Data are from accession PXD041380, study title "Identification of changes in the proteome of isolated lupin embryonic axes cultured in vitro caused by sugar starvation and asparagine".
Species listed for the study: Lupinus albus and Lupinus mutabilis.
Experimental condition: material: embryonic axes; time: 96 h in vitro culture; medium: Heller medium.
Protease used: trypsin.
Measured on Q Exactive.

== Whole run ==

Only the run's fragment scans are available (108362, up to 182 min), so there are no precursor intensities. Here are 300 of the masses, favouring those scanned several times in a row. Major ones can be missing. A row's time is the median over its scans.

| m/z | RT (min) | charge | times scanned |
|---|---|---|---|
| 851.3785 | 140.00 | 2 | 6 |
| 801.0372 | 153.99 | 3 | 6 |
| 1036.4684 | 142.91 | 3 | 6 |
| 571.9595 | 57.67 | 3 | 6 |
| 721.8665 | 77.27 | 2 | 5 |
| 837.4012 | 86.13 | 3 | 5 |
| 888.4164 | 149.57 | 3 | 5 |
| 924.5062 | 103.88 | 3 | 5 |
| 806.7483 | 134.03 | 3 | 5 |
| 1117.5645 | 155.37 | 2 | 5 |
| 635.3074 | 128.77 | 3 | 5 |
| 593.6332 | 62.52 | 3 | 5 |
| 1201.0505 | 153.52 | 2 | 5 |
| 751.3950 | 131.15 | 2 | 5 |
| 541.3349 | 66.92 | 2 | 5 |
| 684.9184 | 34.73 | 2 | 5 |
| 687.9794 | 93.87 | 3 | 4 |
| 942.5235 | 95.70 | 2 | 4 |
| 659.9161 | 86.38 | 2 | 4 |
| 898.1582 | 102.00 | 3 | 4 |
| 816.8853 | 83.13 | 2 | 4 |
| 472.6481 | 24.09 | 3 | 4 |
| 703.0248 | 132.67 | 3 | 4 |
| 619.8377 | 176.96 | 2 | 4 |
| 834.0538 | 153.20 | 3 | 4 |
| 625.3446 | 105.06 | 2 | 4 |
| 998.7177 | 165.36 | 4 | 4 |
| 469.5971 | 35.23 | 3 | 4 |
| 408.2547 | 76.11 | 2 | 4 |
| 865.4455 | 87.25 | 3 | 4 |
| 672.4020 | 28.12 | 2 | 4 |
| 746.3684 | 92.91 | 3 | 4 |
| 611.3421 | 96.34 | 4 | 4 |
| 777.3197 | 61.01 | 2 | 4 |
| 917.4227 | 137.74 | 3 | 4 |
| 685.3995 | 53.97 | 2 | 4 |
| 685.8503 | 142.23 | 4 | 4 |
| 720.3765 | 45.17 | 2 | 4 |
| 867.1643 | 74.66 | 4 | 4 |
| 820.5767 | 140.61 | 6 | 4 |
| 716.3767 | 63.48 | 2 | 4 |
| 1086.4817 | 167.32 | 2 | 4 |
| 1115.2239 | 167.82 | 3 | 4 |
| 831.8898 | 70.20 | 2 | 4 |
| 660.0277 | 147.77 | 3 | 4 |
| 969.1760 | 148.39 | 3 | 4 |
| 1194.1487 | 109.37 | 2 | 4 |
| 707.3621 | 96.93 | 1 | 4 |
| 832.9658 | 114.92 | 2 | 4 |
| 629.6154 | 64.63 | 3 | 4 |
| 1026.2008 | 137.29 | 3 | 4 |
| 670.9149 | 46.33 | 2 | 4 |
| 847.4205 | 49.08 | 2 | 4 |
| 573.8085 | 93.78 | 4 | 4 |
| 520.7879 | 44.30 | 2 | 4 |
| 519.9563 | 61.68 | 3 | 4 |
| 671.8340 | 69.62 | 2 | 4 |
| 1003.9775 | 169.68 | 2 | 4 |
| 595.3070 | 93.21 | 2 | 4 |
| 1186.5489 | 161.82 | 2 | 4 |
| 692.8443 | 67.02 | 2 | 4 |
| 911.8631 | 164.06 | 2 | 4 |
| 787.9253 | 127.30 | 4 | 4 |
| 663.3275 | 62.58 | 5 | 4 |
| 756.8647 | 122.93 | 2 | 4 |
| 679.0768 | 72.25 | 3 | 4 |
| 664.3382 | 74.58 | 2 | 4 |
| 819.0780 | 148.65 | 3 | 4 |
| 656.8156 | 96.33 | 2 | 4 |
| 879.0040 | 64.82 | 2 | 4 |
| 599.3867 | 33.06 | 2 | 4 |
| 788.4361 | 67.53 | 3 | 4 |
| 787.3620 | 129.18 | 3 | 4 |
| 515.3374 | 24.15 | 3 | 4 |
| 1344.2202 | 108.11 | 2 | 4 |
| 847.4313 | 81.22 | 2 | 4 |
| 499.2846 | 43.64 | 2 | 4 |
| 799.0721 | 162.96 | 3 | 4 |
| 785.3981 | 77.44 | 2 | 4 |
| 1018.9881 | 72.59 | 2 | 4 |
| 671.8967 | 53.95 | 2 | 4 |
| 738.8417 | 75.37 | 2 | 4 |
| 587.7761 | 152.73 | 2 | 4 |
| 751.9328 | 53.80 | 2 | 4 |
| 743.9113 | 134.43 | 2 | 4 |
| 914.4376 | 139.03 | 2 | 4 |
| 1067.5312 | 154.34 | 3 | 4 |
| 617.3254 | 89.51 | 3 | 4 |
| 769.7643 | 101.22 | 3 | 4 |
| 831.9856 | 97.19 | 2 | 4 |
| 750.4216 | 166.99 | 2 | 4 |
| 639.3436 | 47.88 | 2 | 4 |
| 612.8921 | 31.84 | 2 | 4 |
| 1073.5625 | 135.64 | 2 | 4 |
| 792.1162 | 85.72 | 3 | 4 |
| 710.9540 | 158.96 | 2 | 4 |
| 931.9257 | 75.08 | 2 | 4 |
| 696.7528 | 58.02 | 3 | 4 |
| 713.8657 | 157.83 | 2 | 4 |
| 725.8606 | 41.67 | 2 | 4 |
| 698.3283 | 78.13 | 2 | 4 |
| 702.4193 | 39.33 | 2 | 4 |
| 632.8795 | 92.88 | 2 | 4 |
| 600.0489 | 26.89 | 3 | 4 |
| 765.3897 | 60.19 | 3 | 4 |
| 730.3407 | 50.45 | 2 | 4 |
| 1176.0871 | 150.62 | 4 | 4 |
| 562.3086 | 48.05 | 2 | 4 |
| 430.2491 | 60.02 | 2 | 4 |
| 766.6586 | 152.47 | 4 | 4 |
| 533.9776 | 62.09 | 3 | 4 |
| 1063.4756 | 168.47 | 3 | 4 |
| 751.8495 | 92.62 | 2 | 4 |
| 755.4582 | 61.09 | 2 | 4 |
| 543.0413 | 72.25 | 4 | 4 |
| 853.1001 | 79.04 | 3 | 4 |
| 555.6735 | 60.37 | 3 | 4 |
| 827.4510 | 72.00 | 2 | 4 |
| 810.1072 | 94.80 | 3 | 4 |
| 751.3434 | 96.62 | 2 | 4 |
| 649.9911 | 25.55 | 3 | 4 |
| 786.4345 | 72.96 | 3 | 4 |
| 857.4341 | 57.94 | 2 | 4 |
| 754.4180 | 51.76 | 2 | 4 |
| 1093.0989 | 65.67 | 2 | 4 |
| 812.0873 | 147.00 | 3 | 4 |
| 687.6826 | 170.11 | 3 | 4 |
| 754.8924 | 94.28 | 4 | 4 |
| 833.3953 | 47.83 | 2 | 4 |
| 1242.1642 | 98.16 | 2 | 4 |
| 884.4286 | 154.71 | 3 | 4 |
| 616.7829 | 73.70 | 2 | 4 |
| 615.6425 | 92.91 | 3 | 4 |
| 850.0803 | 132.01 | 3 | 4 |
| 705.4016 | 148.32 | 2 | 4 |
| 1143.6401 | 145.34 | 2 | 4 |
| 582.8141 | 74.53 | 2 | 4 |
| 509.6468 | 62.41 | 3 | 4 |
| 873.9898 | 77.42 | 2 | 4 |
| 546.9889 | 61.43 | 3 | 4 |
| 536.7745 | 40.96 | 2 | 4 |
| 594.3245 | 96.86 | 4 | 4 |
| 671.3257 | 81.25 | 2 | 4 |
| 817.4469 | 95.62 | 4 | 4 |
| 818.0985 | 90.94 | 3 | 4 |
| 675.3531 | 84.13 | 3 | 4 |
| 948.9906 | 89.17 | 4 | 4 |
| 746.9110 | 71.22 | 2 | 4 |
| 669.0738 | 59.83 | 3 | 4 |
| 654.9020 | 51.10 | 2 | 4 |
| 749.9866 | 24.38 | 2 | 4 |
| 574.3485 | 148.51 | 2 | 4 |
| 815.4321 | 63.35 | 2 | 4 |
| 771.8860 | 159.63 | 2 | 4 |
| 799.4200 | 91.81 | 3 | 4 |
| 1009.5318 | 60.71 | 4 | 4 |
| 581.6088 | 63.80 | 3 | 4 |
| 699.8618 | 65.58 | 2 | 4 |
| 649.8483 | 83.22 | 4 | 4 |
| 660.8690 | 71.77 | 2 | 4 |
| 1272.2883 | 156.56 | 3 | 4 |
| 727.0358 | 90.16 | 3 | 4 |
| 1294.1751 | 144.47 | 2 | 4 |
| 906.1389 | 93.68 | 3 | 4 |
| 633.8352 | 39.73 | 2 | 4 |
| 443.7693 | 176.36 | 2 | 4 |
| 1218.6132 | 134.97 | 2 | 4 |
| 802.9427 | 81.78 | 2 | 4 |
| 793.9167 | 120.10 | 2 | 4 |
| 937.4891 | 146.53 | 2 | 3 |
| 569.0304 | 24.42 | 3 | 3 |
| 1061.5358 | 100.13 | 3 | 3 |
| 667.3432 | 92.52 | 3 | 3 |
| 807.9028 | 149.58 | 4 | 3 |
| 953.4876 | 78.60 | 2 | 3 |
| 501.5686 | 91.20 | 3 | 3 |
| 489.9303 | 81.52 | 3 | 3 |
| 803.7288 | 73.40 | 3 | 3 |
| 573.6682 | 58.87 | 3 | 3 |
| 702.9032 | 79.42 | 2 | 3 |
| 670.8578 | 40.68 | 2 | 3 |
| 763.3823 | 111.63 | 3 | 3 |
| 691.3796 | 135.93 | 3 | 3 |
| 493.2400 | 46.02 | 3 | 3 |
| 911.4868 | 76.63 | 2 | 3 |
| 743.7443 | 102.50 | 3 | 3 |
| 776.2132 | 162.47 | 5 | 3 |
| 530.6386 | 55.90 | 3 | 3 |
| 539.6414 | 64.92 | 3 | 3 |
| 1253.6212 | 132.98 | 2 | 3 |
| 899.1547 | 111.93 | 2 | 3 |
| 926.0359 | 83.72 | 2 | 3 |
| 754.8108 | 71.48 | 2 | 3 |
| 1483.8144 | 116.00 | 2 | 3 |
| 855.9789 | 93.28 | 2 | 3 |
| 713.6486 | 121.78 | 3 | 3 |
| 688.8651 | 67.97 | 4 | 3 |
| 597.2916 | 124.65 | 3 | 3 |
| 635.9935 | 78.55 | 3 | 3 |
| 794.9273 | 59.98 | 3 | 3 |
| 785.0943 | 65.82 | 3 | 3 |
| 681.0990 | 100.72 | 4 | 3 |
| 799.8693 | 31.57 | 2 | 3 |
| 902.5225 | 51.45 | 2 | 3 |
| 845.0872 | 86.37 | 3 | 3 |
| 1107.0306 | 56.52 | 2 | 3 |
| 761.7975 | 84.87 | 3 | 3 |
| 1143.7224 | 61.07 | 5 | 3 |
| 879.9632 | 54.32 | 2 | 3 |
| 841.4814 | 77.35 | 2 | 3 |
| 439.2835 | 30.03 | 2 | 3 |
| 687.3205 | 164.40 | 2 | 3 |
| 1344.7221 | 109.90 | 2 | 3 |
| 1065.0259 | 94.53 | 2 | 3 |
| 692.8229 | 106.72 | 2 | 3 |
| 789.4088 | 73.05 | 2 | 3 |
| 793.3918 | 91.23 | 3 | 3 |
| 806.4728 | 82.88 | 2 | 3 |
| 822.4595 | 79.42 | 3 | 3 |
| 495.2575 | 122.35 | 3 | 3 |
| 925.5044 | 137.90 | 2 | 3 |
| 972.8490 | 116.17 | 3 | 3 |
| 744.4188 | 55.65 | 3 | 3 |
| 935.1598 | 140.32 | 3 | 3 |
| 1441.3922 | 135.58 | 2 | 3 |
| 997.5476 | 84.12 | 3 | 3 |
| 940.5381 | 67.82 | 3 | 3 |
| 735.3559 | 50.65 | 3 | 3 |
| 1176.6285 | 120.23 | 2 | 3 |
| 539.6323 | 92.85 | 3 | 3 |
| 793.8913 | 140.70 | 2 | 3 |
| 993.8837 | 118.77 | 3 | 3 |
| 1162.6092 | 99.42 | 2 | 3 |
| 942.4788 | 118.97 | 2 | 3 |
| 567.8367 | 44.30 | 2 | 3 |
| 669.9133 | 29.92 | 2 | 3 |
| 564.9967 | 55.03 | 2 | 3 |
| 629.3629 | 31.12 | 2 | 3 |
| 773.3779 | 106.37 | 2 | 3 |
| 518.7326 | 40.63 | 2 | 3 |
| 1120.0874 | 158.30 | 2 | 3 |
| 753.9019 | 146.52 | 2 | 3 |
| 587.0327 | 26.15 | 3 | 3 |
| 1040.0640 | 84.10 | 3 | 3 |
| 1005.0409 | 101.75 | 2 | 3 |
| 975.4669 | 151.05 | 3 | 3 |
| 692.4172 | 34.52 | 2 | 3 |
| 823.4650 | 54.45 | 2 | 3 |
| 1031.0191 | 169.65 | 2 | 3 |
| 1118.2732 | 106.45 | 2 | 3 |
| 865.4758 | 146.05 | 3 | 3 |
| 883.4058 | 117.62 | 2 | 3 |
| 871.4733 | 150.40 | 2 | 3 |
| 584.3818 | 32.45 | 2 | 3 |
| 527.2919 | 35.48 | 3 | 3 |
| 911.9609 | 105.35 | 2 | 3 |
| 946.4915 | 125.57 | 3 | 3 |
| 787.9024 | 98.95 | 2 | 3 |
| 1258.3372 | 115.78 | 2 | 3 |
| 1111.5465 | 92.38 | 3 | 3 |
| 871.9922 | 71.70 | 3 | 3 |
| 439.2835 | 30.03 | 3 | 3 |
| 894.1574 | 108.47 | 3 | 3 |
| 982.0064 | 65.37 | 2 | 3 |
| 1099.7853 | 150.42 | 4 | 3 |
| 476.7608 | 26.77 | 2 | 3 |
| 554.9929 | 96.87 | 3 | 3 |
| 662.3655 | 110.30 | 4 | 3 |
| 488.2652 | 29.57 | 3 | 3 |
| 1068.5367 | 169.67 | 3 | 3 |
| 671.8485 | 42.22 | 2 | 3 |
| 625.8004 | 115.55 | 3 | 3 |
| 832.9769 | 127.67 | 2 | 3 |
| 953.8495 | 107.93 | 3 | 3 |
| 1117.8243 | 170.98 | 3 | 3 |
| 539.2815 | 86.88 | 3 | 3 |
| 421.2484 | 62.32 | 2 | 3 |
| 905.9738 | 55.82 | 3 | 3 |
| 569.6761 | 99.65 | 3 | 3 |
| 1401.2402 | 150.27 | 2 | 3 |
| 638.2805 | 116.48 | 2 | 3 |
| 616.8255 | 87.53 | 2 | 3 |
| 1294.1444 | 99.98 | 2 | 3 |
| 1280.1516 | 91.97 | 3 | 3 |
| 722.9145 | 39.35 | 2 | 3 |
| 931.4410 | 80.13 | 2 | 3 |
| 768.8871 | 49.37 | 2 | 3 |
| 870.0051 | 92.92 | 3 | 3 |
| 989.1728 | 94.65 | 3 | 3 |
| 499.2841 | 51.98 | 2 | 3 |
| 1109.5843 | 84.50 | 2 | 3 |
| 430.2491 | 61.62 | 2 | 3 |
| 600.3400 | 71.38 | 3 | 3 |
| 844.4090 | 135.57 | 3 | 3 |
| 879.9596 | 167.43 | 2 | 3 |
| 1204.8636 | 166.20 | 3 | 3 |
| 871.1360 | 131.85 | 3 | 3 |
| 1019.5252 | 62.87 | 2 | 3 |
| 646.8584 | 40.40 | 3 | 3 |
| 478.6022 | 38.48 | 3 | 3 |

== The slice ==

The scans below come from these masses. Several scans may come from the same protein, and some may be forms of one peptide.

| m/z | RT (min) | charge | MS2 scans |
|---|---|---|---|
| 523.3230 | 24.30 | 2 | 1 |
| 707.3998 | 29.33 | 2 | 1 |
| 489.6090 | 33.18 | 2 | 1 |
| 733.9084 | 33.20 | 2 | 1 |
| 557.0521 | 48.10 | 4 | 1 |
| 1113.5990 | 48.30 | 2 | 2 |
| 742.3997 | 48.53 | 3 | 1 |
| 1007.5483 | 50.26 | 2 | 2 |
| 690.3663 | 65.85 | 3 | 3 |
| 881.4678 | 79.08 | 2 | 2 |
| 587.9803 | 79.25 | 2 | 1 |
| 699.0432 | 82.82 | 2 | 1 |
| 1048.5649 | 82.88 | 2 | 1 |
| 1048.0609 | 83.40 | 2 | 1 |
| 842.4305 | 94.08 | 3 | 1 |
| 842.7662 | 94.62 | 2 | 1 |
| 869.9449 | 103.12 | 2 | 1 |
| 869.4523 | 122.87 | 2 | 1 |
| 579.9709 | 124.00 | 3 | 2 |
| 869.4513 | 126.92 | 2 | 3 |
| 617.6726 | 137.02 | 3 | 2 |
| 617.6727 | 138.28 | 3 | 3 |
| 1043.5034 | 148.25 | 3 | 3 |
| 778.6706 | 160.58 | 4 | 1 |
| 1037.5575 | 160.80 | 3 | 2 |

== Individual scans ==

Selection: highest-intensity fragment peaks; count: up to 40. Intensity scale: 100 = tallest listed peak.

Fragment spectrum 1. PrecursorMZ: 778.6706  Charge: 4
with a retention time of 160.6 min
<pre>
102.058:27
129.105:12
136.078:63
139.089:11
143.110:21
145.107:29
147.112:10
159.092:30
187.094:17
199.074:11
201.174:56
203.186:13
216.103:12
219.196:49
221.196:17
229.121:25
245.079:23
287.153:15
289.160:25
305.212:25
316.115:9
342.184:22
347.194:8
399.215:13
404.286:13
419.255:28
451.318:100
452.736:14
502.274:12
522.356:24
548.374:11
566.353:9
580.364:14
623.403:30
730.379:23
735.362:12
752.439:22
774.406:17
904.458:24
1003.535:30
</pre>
Fragment annotation: y1 +K[+304.2054] = 451.32; y2 +A = 522.36; y3 +T = 623.40; y4 +E = 752.44; b1 +[+304.2054]-N = 419.26; b6 = 1003.54; int. DEA = 316.12; cleaved tag = 305.21
Peptide candidates:
- [+304.2054]-NLDQEVLDEVIVVSSDEAVETAK[+304.2054] as its M+1 isotope, 0.90
Protein: Cysteine synthase (LLUT_LOCUS13152, A0AAV1WS44, Lupinus luteus)

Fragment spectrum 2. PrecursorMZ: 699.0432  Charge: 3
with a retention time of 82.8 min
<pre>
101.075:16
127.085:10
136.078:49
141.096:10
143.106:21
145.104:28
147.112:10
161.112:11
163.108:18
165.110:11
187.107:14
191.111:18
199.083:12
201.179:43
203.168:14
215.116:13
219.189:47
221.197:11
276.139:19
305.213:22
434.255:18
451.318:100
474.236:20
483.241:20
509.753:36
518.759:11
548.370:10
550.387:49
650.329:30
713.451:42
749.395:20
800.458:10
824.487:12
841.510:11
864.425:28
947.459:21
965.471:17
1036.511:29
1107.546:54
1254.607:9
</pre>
Fragment annotation: y1 +K[+304.2054] = 451.32; y2 +V = 550.39; y3 +Y = 713.45; y4 +Q = 841.51; b1 +[+304.2054]-E = 434.26; b3 +SE = 650.33; b4 +V = 749.40; b5 +D = 864.43; b6 +T = 965.47; b7 +A = 1036.51; b8 +A = 1107.55; b9 +F = 1254.61; y4-NH3 = 824.49; b6-H2O = 947.46; cleaved tag = 305.21
Peptide candidates:
- [+304.2054]-ESEVDTAAFQYVK[+304.2054], 0.99
Protein: Putative sec1-like protein (Lalb_Chr07g0189201, A0A6A5MXS7, Lupinus albus)

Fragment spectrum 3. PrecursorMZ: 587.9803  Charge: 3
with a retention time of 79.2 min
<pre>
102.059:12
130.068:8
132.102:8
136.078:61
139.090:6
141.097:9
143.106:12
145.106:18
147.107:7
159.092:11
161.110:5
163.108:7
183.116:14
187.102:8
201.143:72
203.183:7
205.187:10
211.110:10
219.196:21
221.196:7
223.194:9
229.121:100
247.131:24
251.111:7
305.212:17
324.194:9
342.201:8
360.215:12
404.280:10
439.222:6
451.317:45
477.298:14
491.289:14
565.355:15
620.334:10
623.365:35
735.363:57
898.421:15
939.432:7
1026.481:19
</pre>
Fragment annotation: y1 +K[+304.2054] = 451.32; y3 +GD = 623.37; b1 +[+304.2054]-W = 491.29; b2 +E = 620.33; b3 +D = 735.36; b4 +Y = 898.42; b5 +Q = 1026.48; y4-NH3^2+ = 360.22; Imm-W = 159.09; cleaved tag = 305.21
Peptide candidates:
- [+304.2054]-WEDYQLGDK[+304.2054], 0.99
Protein: Nucleoporin autopeptidase (Lalb_Chr06g0168571, A0A6A5N9P4, Lupinus albus)

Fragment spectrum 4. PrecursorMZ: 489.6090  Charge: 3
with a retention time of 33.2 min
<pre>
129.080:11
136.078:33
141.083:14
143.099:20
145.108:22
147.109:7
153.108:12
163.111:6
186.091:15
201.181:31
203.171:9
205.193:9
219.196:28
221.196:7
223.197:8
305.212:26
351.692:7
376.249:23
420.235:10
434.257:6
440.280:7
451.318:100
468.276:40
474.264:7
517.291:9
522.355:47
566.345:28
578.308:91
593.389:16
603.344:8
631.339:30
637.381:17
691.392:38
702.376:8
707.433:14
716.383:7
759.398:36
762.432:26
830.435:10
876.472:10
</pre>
Fragment annotation: y1 +K[+304.2054] = 451.32; y2 +D = 566.35; y3 +A = 637.38; b1 +[+304.2054]-Y = 468.28; b2 +Y = 631.34; b3 +A = 702.38; b4 +G = 759.40; b5 +A = 830.44; y4-NH3 = 691.39; a1 = 440.28; a2 = 603.34; Imm-Y = 136.08; cleaved tag = 305.21
Peptide candidates:
- [+304.2054]-YYAGAADK[+304.2054], 0.99
Protein: aldehyde dehydrogenase (NAD(+)) (Lalb_Chr22g0352881, A0A6A5NDA5, Lupinus albus)

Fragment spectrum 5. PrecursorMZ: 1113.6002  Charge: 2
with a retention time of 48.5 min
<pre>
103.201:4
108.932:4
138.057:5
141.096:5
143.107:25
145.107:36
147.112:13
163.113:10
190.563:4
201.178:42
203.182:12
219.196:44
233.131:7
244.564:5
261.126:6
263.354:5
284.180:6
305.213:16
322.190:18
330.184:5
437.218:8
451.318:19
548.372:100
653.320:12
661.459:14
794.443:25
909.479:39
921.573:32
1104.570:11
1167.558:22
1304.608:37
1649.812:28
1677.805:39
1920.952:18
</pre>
Fragment annotation: y1 +K[+304.2054] = 451.32; y2 +P = 548.37; y3 +L = 661.46; y5 +PY = 921.57; b4 = 794.44; b5 +D = 909.48; b7 +EE = 1167.56; b8 +H = 1304.61; b11 +PYL = 1677.81; a11 = 1649.81; parent-NH3^2+ = 1104.57; cleaved tag = 305.21
Peptide candidates:
- [+304.2054]-RAFDDEEHPYLPK[+304.2054] as its M+1 isotope, 0.99
Protein: Asparagine synthetase [glutamine-hydrolyzing] (Lalb_Chr10g0103401, A0A6A4PW96, Lupinus albus)

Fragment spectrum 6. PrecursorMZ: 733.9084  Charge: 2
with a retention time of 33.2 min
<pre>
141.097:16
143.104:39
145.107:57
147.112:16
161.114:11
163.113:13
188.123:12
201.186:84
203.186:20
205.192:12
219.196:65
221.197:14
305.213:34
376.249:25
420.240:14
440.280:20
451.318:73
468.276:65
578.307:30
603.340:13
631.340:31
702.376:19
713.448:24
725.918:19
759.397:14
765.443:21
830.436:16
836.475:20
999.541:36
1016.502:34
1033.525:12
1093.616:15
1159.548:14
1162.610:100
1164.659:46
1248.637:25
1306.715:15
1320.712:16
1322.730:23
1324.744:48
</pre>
The same neutral mass as scan 4, in a different charge state and at about the same time. Recurring here: that scan's b1, b2, b3, b4, b5 and y1.
Fragment annotation: y1 +K[+304.2054] = 451.32; y5 = 765.44; y6 +A = 836.48; y7 +Y = 999.54; b1 +[+304.2054]-Y = 468.28; b2 +Y = 631.34; b3 +A = 702.38; b4 +G = 759.40; b5 +A = 830.44; b7 +AD = 1016.50; a1 = 440.28; a2 = 603.34; cleaved tag = 305.21
Peptide candidates:
- [+304.2054]-YYAGAADK[+304.2054], 0.99
Protein: aldehyde dehydrogenase (NAD(+)) (Lalb_Chr22g0352881, A0A6A5NDA5, Lupinus albus)

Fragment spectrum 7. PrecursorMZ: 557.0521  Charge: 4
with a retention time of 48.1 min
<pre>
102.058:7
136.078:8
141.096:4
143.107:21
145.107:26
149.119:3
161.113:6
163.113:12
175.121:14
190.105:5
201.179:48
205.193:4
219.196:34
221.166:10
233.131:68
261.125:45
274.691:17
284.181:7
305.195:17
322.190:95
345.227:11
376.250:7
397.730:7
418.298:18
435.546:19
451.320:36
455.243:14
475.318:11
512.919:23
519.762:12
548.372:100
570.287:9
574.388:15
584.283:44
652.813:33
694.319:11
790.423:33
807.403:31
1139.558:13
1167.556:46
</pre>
Fragment annotation: y1 +K[+304.2054] = 451.32; y2 +P = 548.37; y2^2+ = 274.69; b4^2+ = 397.73; b5^2+ +D = 455.24; b6^2+ +E = 519.76; b7 +E = 1167.56; b7^2+ = 584.28; b8^2+ +H = 652.81; b8^3+ = 435.55; Imm-Y = 136.08
Peptide candidates:
- [+304.2054]-RAFDDEEHPYLPK[+304.2054], 0.99
Protein: Asparagine synthetase [glutamine-hydrolyzing] (Lalb_Chr10g0103401, A0A6A4PW96, Lupinus albus)

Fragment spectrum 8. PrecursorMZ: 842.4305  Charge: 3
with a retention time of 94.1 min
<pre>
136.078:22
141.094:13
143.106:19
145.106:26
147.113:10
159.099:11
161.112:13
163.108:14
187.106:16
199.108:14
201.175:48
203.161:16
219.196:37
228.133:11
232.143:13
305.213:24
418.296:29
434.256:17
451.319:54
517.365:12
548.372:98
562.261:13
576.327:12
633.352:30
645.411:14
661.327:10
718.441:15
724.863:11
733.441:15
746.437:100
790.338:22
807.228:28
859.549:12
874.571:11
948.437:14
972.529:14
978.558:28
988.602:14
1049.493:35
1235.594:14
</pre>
Fragment annotation: y1 +K[+304.2054] = 451.32; y2 +P = 548.37; y5 +VQV = 874.57; b1 +[+304.2054]-E = 434.26; b3 +AA = 576.33; b4 +G = 633.35; b5 +I = 746.44; b7 +PE = 972.53; y10-H2O^2+ = 724.86; a5 = 718.44; cleaved tag = 305.21
Peptide candidates:
- [+304.2054]-EAAGIPESC[+45.9877]NDDVVQVPK[+304.2054], 0.90
Protein: Putative major facilitator, sugar transporter, major facilitator superfamily (Lalb_Chr01g0002661, A0A6A4R4Z5, Lupinus albus)

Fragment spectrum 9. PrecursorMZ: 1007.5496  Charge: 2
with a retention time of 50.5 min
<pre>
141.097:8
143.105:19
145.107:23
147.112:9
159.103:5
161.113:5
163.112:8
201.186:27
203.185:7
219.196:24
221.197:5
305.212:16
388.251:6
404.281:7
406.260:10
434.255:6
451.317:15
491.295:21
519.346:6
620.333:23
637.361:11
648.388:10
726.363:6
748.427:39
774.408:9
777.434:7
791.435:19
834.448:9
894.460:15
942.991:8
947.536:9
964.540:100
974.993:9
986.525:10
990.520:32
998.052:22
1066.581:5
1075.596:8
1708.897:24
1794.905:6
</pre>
Fragment annotation: y1 +K[+304.2054] = 451.32; b1 +[+304.2054]-T = 406.26; b2 +I = 519.35; b3 +E = 648.39; b4 +E = 777.43; b5 +G = 834.45; b6 +I = 947.54; cleaved tag = 305.21
Peptide candidates:
- [+304.2054]-TIEEGIESANNTK[+304.2054], 0.90
Protein: aldehyde dehydrogenase (NAD(+)) (Lalb_Chr22g0352881, A0A6A5NDA5, Lupinus albus)

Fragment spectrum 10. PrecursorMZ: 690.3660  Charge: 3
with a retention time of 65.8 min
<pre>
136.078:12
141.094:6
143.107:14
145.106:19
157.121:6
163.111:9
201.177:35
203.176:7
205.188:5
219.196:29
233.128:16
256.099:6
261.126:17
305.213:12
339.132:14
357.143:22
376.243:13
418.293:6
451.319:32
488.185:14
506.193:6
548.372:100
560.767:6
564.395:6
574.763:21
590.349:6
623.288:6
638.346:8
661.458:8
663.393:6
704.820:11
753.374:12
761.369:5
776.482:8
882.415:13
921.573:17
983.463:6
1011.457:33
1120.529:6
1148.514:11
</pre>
Against scan 7, this peptide measures about 156.10 Da lighter. Shared peaks include scan 7's y1 and y2. Moved by the same mass, divided by the ion's charge: scan 7's b7 to 1011.46 (b6 here), b8^2+ to 574.76 (b7^2+ here).
Fragment annotation: y1 +K[+304.2054] = 451.32; y2 +P = 548.37; y3 +L = 661.46; y5 +PY = 921.57; b3 +[+304.2054]-AFD = 638.35; b4 +D = 753.37; b5 +E = 882.42; b6 +E = 1011.46; b7 +H = 1148.51; b7^2+ = 574.76; b8^2+ +P = 623.29; b9^2+ +Y = 704.82; b10^2+ +L = 761.37; a6 = 983.46; a7 = 1120.53; int. PY-CO = 233.13; int. PY = 261.13; Imm-Y = 136.08; cleaved tag = 305.21
Peptide candidates:
- [+304.2054]-AFDDEEHPYLPK[+304.2054], 0.99
Protein: Asparagine synthetase [glutamine-hydrolyzing] (Lalb_Chr10g0103401, A0A6A4PW96, Lupinus albus)

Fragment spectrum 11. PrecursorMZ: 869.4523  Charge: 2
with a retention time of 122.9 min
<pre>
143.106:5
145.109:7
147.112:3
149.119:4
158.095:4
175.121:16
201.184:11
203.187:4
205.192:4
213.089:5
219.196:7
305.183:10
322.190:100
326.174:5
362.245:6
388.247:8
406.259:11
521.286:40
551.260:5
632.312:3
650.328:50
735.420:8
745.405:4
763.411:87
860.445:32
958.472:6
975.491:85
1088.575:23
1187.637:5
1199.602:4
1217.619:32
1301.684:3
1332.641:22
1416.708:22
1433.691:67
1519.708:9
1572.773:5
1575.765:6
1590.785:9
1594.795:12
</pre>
Fragment annotation: y1 +R = 175.12; y2 +F = 322.19; y8 = 975.49; y9 +I = 1088.58; y10 +E = 1217.62; y11 +D = 1332.64; b1 +[+304.2054]-T = 406.26; b2 +D = 521.29; b3 +E = 650.33; b4 +I = 763.41; b9 = 1301.68; b10 +D = 1416.71; y1-NH3 = 158.10; y8-NH3 = 958.47; y10-H2O = 1199.60; b3-H2O = 632.31; b4-H2O = 745.41; a4 = 735.42; parent-H2O^2+ = 860.45
Peptide candidates:
- [+304.2054]-TDEIPQVVN[+0.9840]DFR, 0.35
- [+304.2054]-TDEIPQ[+0.9840]VVNDFR, 0.05
Too few site-determining ions to place the modification firmly.
Protein: NADH:flavin oxidoreductase/NADH oxidase N-terminal domain-containing protein (LLUT_LOCUS33132, A0AAV1YDF7, Lupinus luteus), if the peptide is right

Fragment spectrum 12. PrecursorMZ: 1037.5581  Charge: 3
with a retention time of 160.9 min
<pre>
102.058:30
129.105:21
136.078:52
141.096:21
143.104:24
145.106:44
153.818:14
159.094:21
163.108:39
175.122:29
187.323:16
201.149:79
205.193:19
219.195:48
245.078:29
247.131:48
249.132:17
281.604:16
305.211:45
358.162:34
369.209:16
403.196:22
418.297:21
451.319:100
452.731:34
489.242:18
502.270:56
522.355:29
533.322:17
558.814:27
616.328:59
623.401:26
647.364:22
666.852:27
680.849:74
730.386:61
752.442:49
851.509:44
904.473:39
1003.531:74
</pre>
Fragment annotation: y1 +K[+304.2054] = 451.32; y2 +A = 522.36; y3 +T = 623.40; y4 +E = 752.44; y5 +V = 851.51; b3 +[+304.2054]-NLD = 647.36; b5 +QE = 904.47; b6 +V = 1003.53; int. LDE = 358.16; cleaved tag = 305.21
Peptide candidates:
- [+304.2054]-NLDQEVLDEVIVVSSDEAVETAK[+304.2054], 0.90
Protein: Cysteine synthase (LLUT_LOCUS13152, A0AAV1WS44, Lupinus luteus)

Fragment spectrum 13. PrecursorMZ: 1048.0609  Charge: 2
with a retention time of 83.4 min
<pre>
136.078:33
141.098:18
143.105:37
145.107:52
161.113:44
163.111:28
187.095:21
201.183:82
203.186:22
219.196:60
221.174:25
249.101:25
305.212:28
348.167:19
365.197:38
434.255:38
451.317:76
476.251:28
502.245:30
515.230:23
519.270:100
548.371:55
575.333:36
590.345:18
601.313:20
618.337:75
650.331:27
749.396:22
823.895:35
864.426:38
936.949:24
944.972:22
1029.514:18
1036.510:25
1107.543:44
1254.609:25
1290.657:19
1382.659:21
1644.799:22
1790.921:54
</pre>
Same neutral mass as scan 2, at another charge. Shared peaks include scan 2's b1, b3, b4, b5, b7, b8, b9 and y1.
Fragment annotation: y1 +K[+304.2054] = 451.32; b1 +[+304.2054]-E = 434.26; b3 +SE = 650.33; b4 +V = 749.40; b5 +D = 864.43; b7 +TA = 1036.51; b8 +A = 1107.54; b9 +F = 1254.61; b10 +Q = 1382.66; b12 +YV = 1644.80; Imm-Y = 136.08; cleaved tag = 305.21
Peptide candidates:
- [+304.2054]-ESEVDTAAFQYVK[+304.2054], 0.99
Protein: Putative sec1-like protein (Lalb_Chr07g0189201, A0A6A5MXS7, Lupinus albus)

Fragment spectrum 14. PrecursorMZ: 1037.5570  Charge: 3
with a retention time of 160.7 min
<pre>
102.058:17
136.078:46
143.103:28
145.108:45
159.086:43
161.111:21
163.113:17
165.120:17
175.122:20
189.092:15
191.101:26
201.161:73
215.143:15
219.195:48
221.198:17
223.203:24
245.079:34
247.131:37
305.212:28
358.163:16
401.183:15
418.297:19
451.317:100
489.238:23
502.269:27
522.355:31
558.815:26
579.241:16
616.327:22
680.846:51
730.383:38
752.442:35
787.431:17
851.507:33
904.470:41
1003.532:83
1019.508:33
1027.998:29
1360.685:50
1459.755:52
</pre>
The same precursor as scan 12 and at about the same time. Shared peaks include scan 12's b5, b6, y1, y2, y4 and y5.
Fragment annotation: y1 +K[+304.2054] = 451.32; y2 +A = 522.36; y4 +ET = 752.44; y5 +V = 851.51; b5 = 904.47; b6 +V = 1003.53; b9 +LDE = 1360.69; b10 +V = 1459.76; int. LDE = 358.16; cleaved tag = 305.21
Peptide candidates:
- [+304.2054]-NLDQEVLDEVIVVSSDEAVETAK[+304.2054], 0.90
Protein: Cysteine synthase (LLUT_LOCUS13152, A0AAV1WS44, Lupinus luteus)

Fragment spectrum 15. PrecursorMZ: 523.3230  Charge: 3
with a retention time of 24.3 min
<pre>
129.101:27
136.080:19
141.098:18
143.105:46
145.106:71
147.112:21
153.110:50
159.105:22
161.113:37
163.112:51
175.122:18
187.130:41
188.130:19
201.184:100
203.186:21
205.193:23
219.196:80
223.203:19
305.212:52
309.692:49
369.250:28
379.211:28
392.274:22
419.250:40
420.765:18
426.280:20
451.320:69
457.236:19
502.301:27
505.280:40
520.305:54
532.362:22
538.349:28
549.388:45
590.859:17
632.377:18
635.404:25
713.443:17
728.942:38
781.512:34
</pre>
Fragment annotation: no ion series assigned
Peptide candidates: no confident match

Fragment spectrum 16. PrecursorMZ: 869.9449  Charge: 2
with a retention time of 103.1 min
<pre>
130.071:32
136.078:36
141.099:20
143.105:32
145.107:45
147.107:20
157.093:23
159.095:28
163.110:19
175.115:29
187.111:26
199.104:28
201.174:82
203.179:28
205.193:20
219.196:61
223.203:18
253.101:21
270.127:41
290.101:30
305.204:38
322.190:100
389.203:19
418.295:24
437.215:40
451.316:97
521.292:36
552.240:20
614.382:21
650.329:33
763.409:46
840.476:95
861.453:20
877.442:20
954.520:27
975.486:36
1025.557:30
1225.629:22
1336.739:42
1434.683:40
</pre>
Fragment annotation: y2 +FR = 322.19; y3 +D = 437.22; y4 +N[+0.9840] = 552.24; y8 = 975.49; b2 +[+304.2054]-TD = 521.29; b3 +E = 650.33; b4 +I = 763.41
Peptide candidates:
- [+304.2054]-TDEIPQVVN[+0.9840]DFR as its M+1 isotope, 0.85
Protein: NADH:flavin oxidoreductase/NADH oxidase N-terminal domain-containing protein (LLUT_LOCUS33132, A0AAV1YDF7, Lupinus luteus)

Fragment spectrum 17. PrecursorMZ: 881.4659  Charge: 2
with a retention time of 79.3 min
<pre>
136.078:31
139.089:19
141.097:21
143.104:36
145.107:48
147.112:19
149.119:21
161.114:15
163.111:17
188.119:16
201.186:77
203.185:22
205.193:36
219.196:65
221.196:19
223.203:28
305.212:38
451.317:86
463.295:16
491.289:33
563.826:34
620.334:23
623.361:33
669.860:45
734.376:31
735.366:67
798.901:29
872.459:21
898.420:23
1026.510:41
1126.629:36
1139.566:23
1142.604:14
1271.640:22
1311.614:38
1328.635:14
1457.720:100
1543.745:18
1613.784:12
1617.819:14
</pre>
Same neutral mass as scan 3, in a different charge state and at about the same time. The peaks in common include scan 3's b1, b2, b3, b4, y1 and y3.
Fragment annotation: y1 +K[+304.2054] = 451.32; y3 +GD = 623.36; y7 = 1142.60; y8 +E = 1271.64; b1 +[+304.2054]-W = 491.29; b2 +E = 620.33; b3 +D = 735.37; b4 +Y = 898.42; b6 +QL = 1139.57; b8 +GD = 1311.61; a1 = 463.30; parent-H2O^2+ = 872.46; Imm-Y = 136.08; cleaved tag = 305.21
Peptide candidates:
- [+304.2054]-WEDYQLGDK[+304.2054], 0.99
Protein: Nucleoporin autopeptidase (Lalb_Chr06g0168571, A0A6A5N9P4, Lupinus albus)

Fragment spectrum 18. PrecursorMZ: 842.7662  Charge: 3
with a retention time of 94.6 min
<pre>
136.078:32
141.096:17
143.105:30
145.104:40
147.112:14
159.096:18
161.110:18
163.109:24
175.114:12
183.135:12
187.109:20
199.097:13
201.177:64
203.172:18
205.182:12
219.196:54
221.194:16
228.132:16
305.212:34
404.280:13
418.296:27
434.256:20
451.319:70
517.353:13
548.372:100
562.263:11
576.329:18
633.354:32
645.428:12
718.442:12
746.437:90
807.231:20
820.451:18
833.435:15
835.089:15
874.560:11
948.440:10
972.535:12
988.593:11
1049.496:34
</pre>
Fragment annotation: y1 +K[+304.2054] = 451.32; y2 +P = 548.37; y5 +VQV = 874.56; b1 +[+304.2054]-E = 434.26; b3 +AA = 576.33; b4 +G = 633.35; b5 +I = 746.44; b7 +PE = 972.54; a5 = 718.44; cleaved tag = 305.21
Peptide candidates:
- [+304.2054]-EAAGIPESC[+45.9877]NDDVVQVPK[+304.2054] as its M+1 isotope, 0.85
Protein: Putative major facilitator, sugar transporter, major facilitator superfamily (Lalb_Chr01g0002661, A0A6A4R4Z5, Lupinus albus)

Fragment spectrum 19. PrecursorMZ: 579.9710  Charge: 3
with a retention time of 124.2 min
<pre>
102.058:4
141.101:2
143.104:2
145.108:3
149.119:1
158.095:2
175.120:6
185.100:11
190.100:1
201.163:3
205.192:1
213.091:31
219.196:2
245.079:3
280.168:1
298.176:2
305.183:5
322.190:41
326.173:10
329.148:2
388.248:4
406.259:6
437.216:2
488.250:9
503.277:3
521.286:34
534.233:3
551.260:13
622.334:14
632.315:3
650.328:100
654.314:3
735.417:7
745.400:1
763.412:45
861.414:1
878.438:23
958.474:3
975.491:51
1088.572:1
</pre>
Fragment annotation: y1 +R = 175.12; y2 +F = 322.19; y3 +D = 437.22; y4 +N = 551.26; y7 +Q[+0.9840]VV = 878.44; y8 +P = 975.49; y8^2+ = 488.25; b1 +[+304.2054]-T = 406.26; b2 +D = 521.29; b3 +E = 650.33; b4 +I = 763.41; b7 +PQ[+0.9840]V = 1088.57; y1-NH3 = 158.10; y4-NH3 = 534.23; y7-NH3 = 861.41; y8-NH3 = 958.47; b2-H2O = 503.28; b3-H2O = 632.32; b4-H2O = 745.40; a3 = 622.33; a4 = 735.42; int. DE = 245.08; int. PQ[+0.9840]V = 326.17; int. VND = 329.15; int. PQ[+0.9840]VVND = 654.31
Peptide candidates:
- [+304.2054]-TDEIPQ[+0.9840]VVNDFR, 0.45
- [+304.2054]-TDEIPQVVN[+0.9840]DFR, 0.15
Too few site-determining ions to place the modification firmly.
Protein: NADH:flavin oxidoreductase/NADH oxidase N-terminal domain-containing protein (LLUT_LOCUS33132, A0AAV1YDF7, Lupinus luteus), if the peptide is right

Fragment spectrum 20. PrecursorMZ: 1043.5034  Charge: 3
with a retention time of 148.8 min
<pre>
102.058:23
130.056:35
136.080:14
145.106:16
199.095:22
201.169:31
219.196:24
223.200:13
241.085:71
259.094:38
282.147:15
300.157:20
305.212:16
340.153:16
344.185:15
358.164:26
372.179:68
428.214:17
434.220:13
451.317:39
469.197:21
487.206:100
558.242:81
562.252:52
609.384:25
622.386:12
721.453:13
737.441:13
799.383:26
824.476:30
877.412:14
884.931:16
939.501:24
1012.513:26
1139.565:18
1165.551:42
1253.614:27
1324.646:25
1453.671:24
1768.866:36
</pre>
Fragment annotation: y1 +K[+304.2054] = 451.32; y3 +GT = 609.38; y5 +GA = 737.44; y6 +S = 824.48; y7 +D = 939.50; y9 +AE = 1139.57; y10 +N = 1253.61; y11 +A = 1324.65; y15 = 1768.87; y15^2+ = 884.93; y20^2+ = 1165.55; b2 +[+42.0106]-SE = 259.09; b3 +L = 372.18; b4 +D = 487.21; b5 +A = 558.24; b7 +QI = 799.38; b2-H2O = 241.09; b4-H2O = 469.20; a3 = 344.19; int. LDA = 300.16; int. LDAQ = 428.21; int. PTTFD = 562.25; cleaved tag = 305.21
Peptide candidates:
- [+42.0106]-SELDAQIPTTFDPFAEANAEDSGAGTK[+304.2054], 0.99
Protein: Putative eukaryotic translation initiation factor SUI1 (Lalb_Chr22g0357041, A0A6A4NMI4, Lupinus albus)

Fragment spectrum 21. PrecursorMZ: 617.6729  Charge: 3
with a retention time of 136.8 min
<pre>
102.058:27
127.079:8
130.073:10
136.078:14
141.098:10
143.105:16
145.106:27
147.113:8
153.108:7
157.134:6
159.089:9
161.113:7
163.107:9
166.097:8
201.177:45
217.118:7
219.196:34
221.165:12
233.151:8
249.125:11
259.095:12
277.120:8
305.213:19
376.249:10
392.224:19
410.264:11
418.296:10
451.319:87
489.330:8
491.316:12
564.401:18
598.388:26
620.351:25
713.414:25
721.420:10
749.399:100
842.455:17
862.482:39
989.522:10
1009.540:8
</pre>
Fragment annotation: y1 +K[+304.2054] = 451.32; y2 +F = 598.39; y3 +D = 713.41; y4 +E = 842.46; y5 +F = 989.52; b2 +[+304.2054]-SV = 491.32; b3 +E = 620.35; b4 +E = 749.40; b5 +I = 862.48; b6 +F = 1009.54; int. FE-CO = 249.13; int. FE = 277.12; cleaved tag = 305.21
Peptide candidates:
- [+304.2054]-SVEEIFEDFK[+304.2054], 0.99
Protein: PHD finger protein ALFIN-LIKE (Lalb_Chr22g0351991, A0A6A4NNJ0, Lupinus albus)

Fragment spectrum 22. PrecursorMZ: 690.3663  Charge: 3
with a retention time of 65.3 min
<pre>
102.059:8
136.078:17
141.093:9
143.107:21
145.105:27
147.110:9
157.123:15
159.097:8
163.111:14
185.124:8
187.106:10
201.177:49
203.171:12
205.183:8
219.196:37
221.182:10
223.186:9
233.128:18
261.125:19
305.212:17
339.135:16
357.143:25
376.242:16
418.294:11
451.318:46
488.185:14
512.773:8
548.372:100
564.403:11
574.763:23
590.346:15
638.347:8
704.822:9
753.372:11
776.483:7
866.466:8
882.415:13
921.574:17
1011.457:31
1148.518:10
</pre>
The same precursor as scan 10. Recurring here: that scan's b5, b6, b7, b7^2+, b9^2+, y1, y2 and y5.
Fragment annotation: y1 +K[+304.2054] = 451.32; y2 +P = 548.37; y5 +PYL = 921.57; b3 +[+304.2054]-AFD = 638.35; b4 +D = 753.37; b5 +E = 882.42; b6 +E = 1011.46; b7 +H = 1148.52; b7^2+ = 574.76; b9^2+ +PY = 704.82; Imm-Y = 136.08; cleaved tag = 305.21
Peptide candidates:
- [+304.2054]-AFDDEEHPYLPK[+304.2054], 0.99
Protein: Asparagine synthetase [glutamine-hydrolyzing] (Lalb_Chr10g0103401, A0A6A4PW96, Lupinus albus)

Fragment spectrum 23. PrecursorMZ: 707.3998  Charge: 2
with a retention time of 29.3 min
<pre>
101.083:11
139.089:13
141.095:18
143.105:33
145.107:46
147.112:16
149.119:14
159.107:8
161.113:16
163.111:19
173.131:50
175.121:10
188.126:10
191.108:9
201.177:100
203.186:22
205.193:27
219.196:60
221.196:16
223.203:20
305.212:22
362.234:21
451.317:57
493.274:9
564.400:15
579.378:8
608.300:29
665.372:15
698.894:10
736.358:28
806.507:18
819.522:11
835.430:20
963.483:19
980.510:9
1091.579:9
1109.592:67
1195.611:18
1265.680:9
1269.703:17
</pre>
Fragment annotation: y1 +K[+304.2054] = 451.32; y2 +Q = 579.38; y5 +GAV = 806.51; b1 +[+304.2054]-G = 362.23; b2 +M = 493.27; b3 +N[+0.9840] = 608.30; b5 +GA = 736.36; b6 +V = 835.43; b7 +Q = 963.48; parent-NH3^2+ = 698.89; cleaved tag = 305.21
Peptide candidates:
- [+304.2054]-GMN[+0.9840]GAVQK[+304.2054], 0.99
Protein: Cysteine synthase (LLUT_LOCUS13152, A0AAV1WS44, Lupinus luteus)

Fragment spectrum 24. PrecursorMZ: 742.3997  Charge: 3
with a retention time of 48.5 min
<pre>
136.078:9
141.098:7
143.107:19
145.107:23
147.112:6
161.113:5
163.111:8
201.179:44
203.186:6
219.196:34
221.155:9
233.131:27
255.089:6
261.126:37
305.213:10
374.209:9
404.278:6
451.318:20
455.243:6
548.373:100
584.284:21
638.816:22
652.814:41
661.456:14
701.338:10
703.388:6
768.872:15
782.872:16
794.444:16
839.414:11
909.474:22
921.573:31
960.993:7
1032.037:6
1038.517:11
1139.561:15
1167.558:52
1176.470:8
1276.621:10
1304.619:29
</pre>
The same neutral mass as scan 7, at another charge and at about the same time. The peaks in common include scan 7's b5^2+, b7, b7^2+, b8^2+, y1 and y2.
Fragment annotation: y1 +K[+304.2054] = 451.32; y2 +P = 548.37; y3 +L = 661.46; y5 +PY = 921.57; b4 = 794.44; b5 +D = 909.47; b5^2+ = 455.24; b6 +E = 1038.52; b7 +E = 1167.56; b7^2+ = 584.28; b8 +H = 1304.62; b8^2+ = 652.81; b9^2+ +P = 701.34; b10^2+ +Y = 782.87; b11^2+ +L = 839.41; a7 = 1139.56; a8 = 1276.62; int. PY-CO = 233.13; int. PY = 261.13; int. PYL = 374.21; Imm-Y = 136.08; cleaved tag = 305.21
Peptide candidates:
- [+304.2054]-RAFDDEEHPYLPK[+304.2054], 0.99
Protein: Asparagine synthetase [glutamine-hydrolyzing] (Lalb_Chr10g0103401, A0A6A4PW96, Lupinus albus)

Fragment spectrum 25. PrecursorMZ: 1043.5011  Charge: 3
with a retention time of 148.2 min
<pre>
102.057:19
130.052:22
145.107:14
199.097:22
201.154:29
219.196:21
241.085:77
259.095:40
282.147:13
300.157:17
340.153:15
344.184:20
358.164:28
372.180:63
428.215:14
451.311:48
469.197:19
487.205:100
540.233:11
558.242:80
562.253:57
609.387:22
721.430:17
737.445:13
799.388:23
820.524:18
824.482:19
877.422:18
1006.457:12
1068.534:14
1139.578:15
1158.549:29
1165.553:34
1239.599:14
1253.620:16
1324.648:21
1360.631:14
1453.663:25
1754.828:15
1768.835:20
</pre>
The same precursor as scan 20. The peaks in common include that scan's y3, y5, y6, y9, y10, y11, y15 and y20^2+.
Fragment annotation: y1 +K[+304.2054] = 451.31; y3 +GT = 609.39; y5 +GA = 737.45; y6 +S = 824.48; y8 +ED = 1068.53; y9 +A = 1139.58; y10 +N = 1253.62; y11 +A = 1324.65; y15 = 1768.84; y20^2+ = 1165.55; b1 +[+42.0106]-S = 130.05; b2 +E = 259.10; b3 +L = 372.18; b4 +D = 487.21; b5 +A = 558.24; b7 +QI = 799.39; b12 = 1360.63; b2-H2O = 241.09; b4-H2O = 469.20; b5-H2O = 540.23; a3 = 344.18; int. LDA = 300.16; int. LDAQ = 428.22; int. PTTFD = 562.25
Peptide candidates:
- [+42.0106]-SELDAQIPTTFDPFAEANAEDSGAGTK[+304.2054], 0.99
Protein: Putative eukaryotic translation initiation factor SUI1 (Lalb_Chr22g0357041, A0A6A4NMI4, Lupinus albus)

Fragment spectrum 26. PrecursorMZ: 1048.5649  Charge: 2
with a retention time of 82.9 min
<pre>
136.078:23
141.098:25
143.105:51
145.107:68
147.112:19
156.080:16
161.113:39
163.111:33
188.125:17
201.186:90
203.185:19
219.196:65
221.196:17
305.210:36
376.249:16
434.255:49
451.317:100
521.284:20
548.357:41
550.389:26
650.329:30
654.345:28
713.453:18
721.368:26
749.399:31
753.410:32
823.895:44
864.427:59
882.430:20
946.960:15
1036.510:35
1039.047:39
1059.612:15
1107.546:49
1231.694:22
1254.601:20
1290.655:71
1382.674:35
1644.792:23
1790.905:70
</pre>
Fragment annotation: y1 +K[+304.2054] = 451.32; y2 +V = 550.39; y3 +Y = 713.45; y6 +AFQ = 1059.61; y8 +TA = 1231.69; b1 +[+304.2054]-E = 434.26; b2 +S = 521.28; b3 +E = 650.33; b4 +V = 749.40; b5 +D = 864.43; b7 +TA = 1036.51; b8 +A = 1107.55; b9 +F = 1254.60; b10 +Q = 1382.67; b12 +YV = 1644.79; parent-H2O^2+ = 1039.05; Imm-Y = 136.08; cleaved tag = 305.21
Peptide candidates:
- [+304.2054]-ESEVDTAAFQYVK[+304.2054] as its M+1 isotope, 0.99
Protein: Putative sec1-like protein (Lalb_Chr07g0189201, A0A6A5MXS7, Lupinus albus)

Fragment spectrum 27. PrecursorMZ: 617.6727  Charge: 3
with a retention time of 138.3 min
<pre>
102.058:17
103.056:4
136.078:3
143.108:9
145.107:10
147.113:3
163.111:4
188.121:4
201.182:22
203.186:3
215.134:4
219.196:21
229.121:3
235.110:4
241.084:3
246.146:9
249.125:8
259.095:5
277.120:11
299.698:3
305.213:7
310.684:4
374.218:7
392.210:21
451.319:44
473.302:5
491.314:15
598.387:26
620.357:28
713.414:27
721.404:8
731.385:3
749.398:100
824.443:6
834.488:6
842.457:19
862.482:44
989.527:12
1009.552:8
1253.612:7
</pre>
The same precursor as scan 21, but 2 min later. Recurring here: that scan's b4, b5, b6, y1, y2, y3, y4 and y5.
Fragment annotation: y1 +K[+304.2054] = 451.32; y2 +F = 598.39; y2^2+ = 299.70; y3 +D = 713.41; y4 +E = 842.46; y5 +F = 989.53; b2 +[+304.2054]-SV = 491.31; b3 +E = 620.36; b4 +E = 749.40; b5 +I = 862.48; b6 +F = 1009.55; b8 +ED = 1253.61; y4-H2O = 824.44; b2-H2O = 473.30; b4-H2O = 731.39; a4 = 721.40; a5 = 834.49; int. EE-H2O = 241.08; int. FE-CO = 249.13; int. EE = 259.10; int. FE = 277.12; cleaved tag = 305.21
Peptide candidates:
- [+304.2054]-SVEEIFEDFK[+304.2054], 0.99
Protein: PHD finger protein ALFIN-LIKE (Lalb_Chr22g0351991, A0A6A4NNJ0, Lupinus albus)

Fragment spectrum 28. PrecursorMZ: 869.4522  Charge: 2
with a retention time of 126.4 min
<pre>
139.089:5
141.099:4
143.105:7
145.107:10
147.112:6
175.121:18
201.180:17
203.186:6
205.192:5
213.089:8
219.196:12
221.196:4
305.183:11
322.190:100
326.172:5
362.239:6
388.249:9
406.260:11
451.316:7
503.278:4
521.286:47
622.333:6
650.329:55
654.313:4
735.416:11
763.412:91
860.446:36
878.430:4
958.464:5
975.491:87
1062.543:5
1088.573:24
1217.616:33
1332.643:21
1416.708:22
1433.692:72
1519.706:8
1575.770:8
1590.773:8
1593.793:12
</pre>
Fragment annotation: y1 +R = 175.12; y2 +F = 322.19; y7 = 878.43; y8 +P = 975.49; y9 +I = 1088.57; y10 +E = 1217.62; y11 +D = 1332.64; b1 +[+304.2054]-T = 406.26; b2 +D = 521.29; b3 +E = 650.33; b4 +I = 763.41; b10 = 1416.71; y8-NH3 = 958.46; b2-H2O = 503.28; a3 = 622.33; a4 = 735.42; parent-H2O^2+ = 860.45; int. PQVVN[+0.9840]D = 654.31
Peptide candidates:
- [+304.2054]-TDEIPQVVN[+0.9840]DFR, 0.95
Protein: NADH:flavin oxidoreductase/NADH oxidase N-terminal domain-containing protein (LLUT_LOCUS33132, A0AAV1YDF7, Lupinus luteus)

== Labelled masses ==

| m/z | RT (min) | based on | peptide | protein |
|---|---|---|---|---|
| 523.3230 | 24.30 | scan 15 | unlabelled | - |
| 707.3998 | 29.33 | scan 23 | [+304.2054]-GMN[+0.9840]GAVQK[+304.2054] | Cysteine synthase (A0AAV1WS44) |
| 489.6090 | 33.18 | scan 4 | [+304.2054]-YYAGAADK[+304.2054] | aldehyde dehydrogenase (NAD(+)) (A0A6A5NDA5) |
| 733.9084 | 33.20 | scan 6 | [+304.2054]-YYAGAADK[+304.2054] | aldehyde dehydrogenase (NAD(+)) (A0A6A5NDA5) |
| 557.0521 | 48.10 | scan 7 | [+304.2054]-RAFDDEEHPYLPK[+304.2054] | Asparagine synthetase [glutamine-hydrolyzing] (A0A6A4PW96) |
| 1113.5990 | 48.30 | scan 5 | [+304.2054]-RAFDDEEHPYLPK[+304.2054] as its M+1 isotope | Asparagine synthetase [glutamine-hydrolyzing] (A0A6A4PW96) |
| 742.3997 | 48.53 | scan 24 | [+304.2054]-RAFDDEEHPYLPK[+304.2054] | Asparagine synthetase [glutamine-hydrolyzing] (A0A6A4PW96) |
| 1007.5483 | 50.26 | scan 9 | [+304.2054]-TIEEGIESANNTK[+304.2054] | aldehyde dehydrogenase (NAD(+)) (A0A6A5NDA5) |
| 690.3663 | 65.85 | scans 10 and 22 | [+304.2054]-AFDDEEHPYLPK[+304.2054] | Asparagine synthetase [glutamine-hydrolyzing] (A0A6A4PW96) |
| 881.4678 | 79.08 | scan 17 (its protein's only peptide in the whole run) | [+304.2054]-WEDYQLGDK[+304.2054] | Nucleoporin autopeptidase (A0A6A5N9P4) (rests on one peptide) |
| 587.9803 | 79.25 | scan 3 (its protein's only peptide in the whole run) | [+304.2054]-WEDYQLGDK[+304.2054] | Nucleoporin autopeptidase (A0A6A5N9P4) (rests on one peptide) |
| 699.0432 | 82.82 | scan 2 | [+304.2054]-ESEVDTAAFQYVK[+304.2054] | Putative sec1-like protein (A0A6A5MXS7) |
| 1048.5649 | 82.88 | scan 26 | [+304.2054]-ESEVDTAAFQYVK[+304.2054] as its M+1 isotope | Putative sec1-like protein (A0A6A5MXS7) |
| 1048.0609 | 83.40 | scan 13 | [+304.2054]-ESEVDTAAFQYVK[+304.2054] | Putative sec1-like protein (A0A6A5MXS7) |
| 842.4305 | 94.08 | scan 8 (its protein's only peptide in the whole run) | [+304.2054]-EAAGIPESC[+45.9877]NDDVVQVPK[+304.2054] | Putative major facilitator, sugar transporter, major facilitator superfamily (A0A6A4R4Z5) (rests on one peptide) |
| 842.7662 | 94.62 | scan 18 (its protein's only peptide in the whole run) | [+304.2054]-EAAGIPESC[+45.9877]NDDVVQVPK[+304.2054] as its M+1 isotope | Putative major facilitator, sugar transporter, major facilitator superfamily (A0A6A4R4Z5) (rests on one peptide) |
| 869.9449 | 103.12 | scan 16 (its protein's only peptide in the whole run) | [+304.2054]-TDEIPQVVN[+0.9840]DFR as its M+1 isotope | NADH:flavin oxidoreductase/NADH oxidase N-terminal domain-containing protein (A0AAV1YDF7) (rests on one peptide) |
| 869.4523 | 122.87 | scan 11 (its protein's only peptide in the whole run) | [+304.2054]-TDEIPQVVN[+0.9840]DFR (only a guess) | NADH:flavin oxidoreductase/NADH oxidase N-terminal domain-containing protein (A0AAV1YDF7), if the peptide is right (rests on one peptide) |
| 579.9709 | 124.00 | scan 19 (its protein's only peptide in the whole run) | [+304.2054]-TDEIPQ[+0.9840]VVNDFR (only a guess) | NADH:flavin oxidoreductase/NADH oxidase N-terminal domain-containing protein (A0AAV1YDF7), if the peptide is right (rests on one peptide) |
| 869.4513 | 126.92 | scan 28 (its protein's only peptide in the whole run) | [+304.2054]-TDEIPQVVN[+0.9840]DFR | NADH:flavin oxidoreductase/NADH oxidase N-terminal domain-containing protein (A0AAV1YDF7) (rests on one peptide) |
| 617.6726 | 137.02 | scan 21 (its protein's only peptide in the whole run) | [+304.2054]-SVEEIFEDFK[+304.2054] | PHD finger protein ALFIN-LIKE (A0A6A4NNJ0) (rests on one peptide) |
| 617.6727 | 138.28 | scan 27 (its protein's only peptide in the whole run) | [+304.2054]-SVEEIFEDFK[+304.2054] | PHD finger protein ALFIN-LIKE (A0A6A4NNJ0) (rests on one peptide) |
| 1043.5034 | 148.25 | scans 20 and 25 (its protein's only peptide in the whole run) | [+42.0106]-SELDAQIPTTFDPFAEANAEDSGAGTK[+304.2054] | Putative eukaryotic translation initiation factor SUI1 (A0A6A4NMI4) (rests on one peptide) |
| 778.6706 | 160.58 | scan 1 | [+304.2054]-NLDQEVLDEVIVVSSDEAVETAK[+304.2054] as its M+1 isotope | Cysteine synthase (A0AAV1WS44) |
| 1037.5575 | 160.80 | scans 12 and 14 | [+304.2054]-NLDQEVLDEVIVVSSDEAVETAK[+304.2054] | Cysteine synthase (A0AAV1WS44) |

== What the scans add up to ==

- Scans 1, 12, 14 and 23: 2 peptides of Cysteine synthase (LLUT_LOCUS13152, A0AAV1WS44, Lupinus luteus). These scans cover residues 194-201 and 304-326 of its 392 residues.
- Scans 4, 6 and 9: 2 peptides of aldehyde dehydrogenase (NAD(+)) (Lalb_Chr22g0352881, A0A6A5NDA5, Lupinus albus). These scans cover residues 133-140 and 414-426 of its 503 residues.
- Scans 5, 7, 10, 22 and 24: 2 peptides of Asparagine synthetase [glutamine-hydrolyzing] (Lalb_Chr10g0103401, A0A6A4PW96, Lupinus albus). These scans cover residues 431-443 of its 583 residues.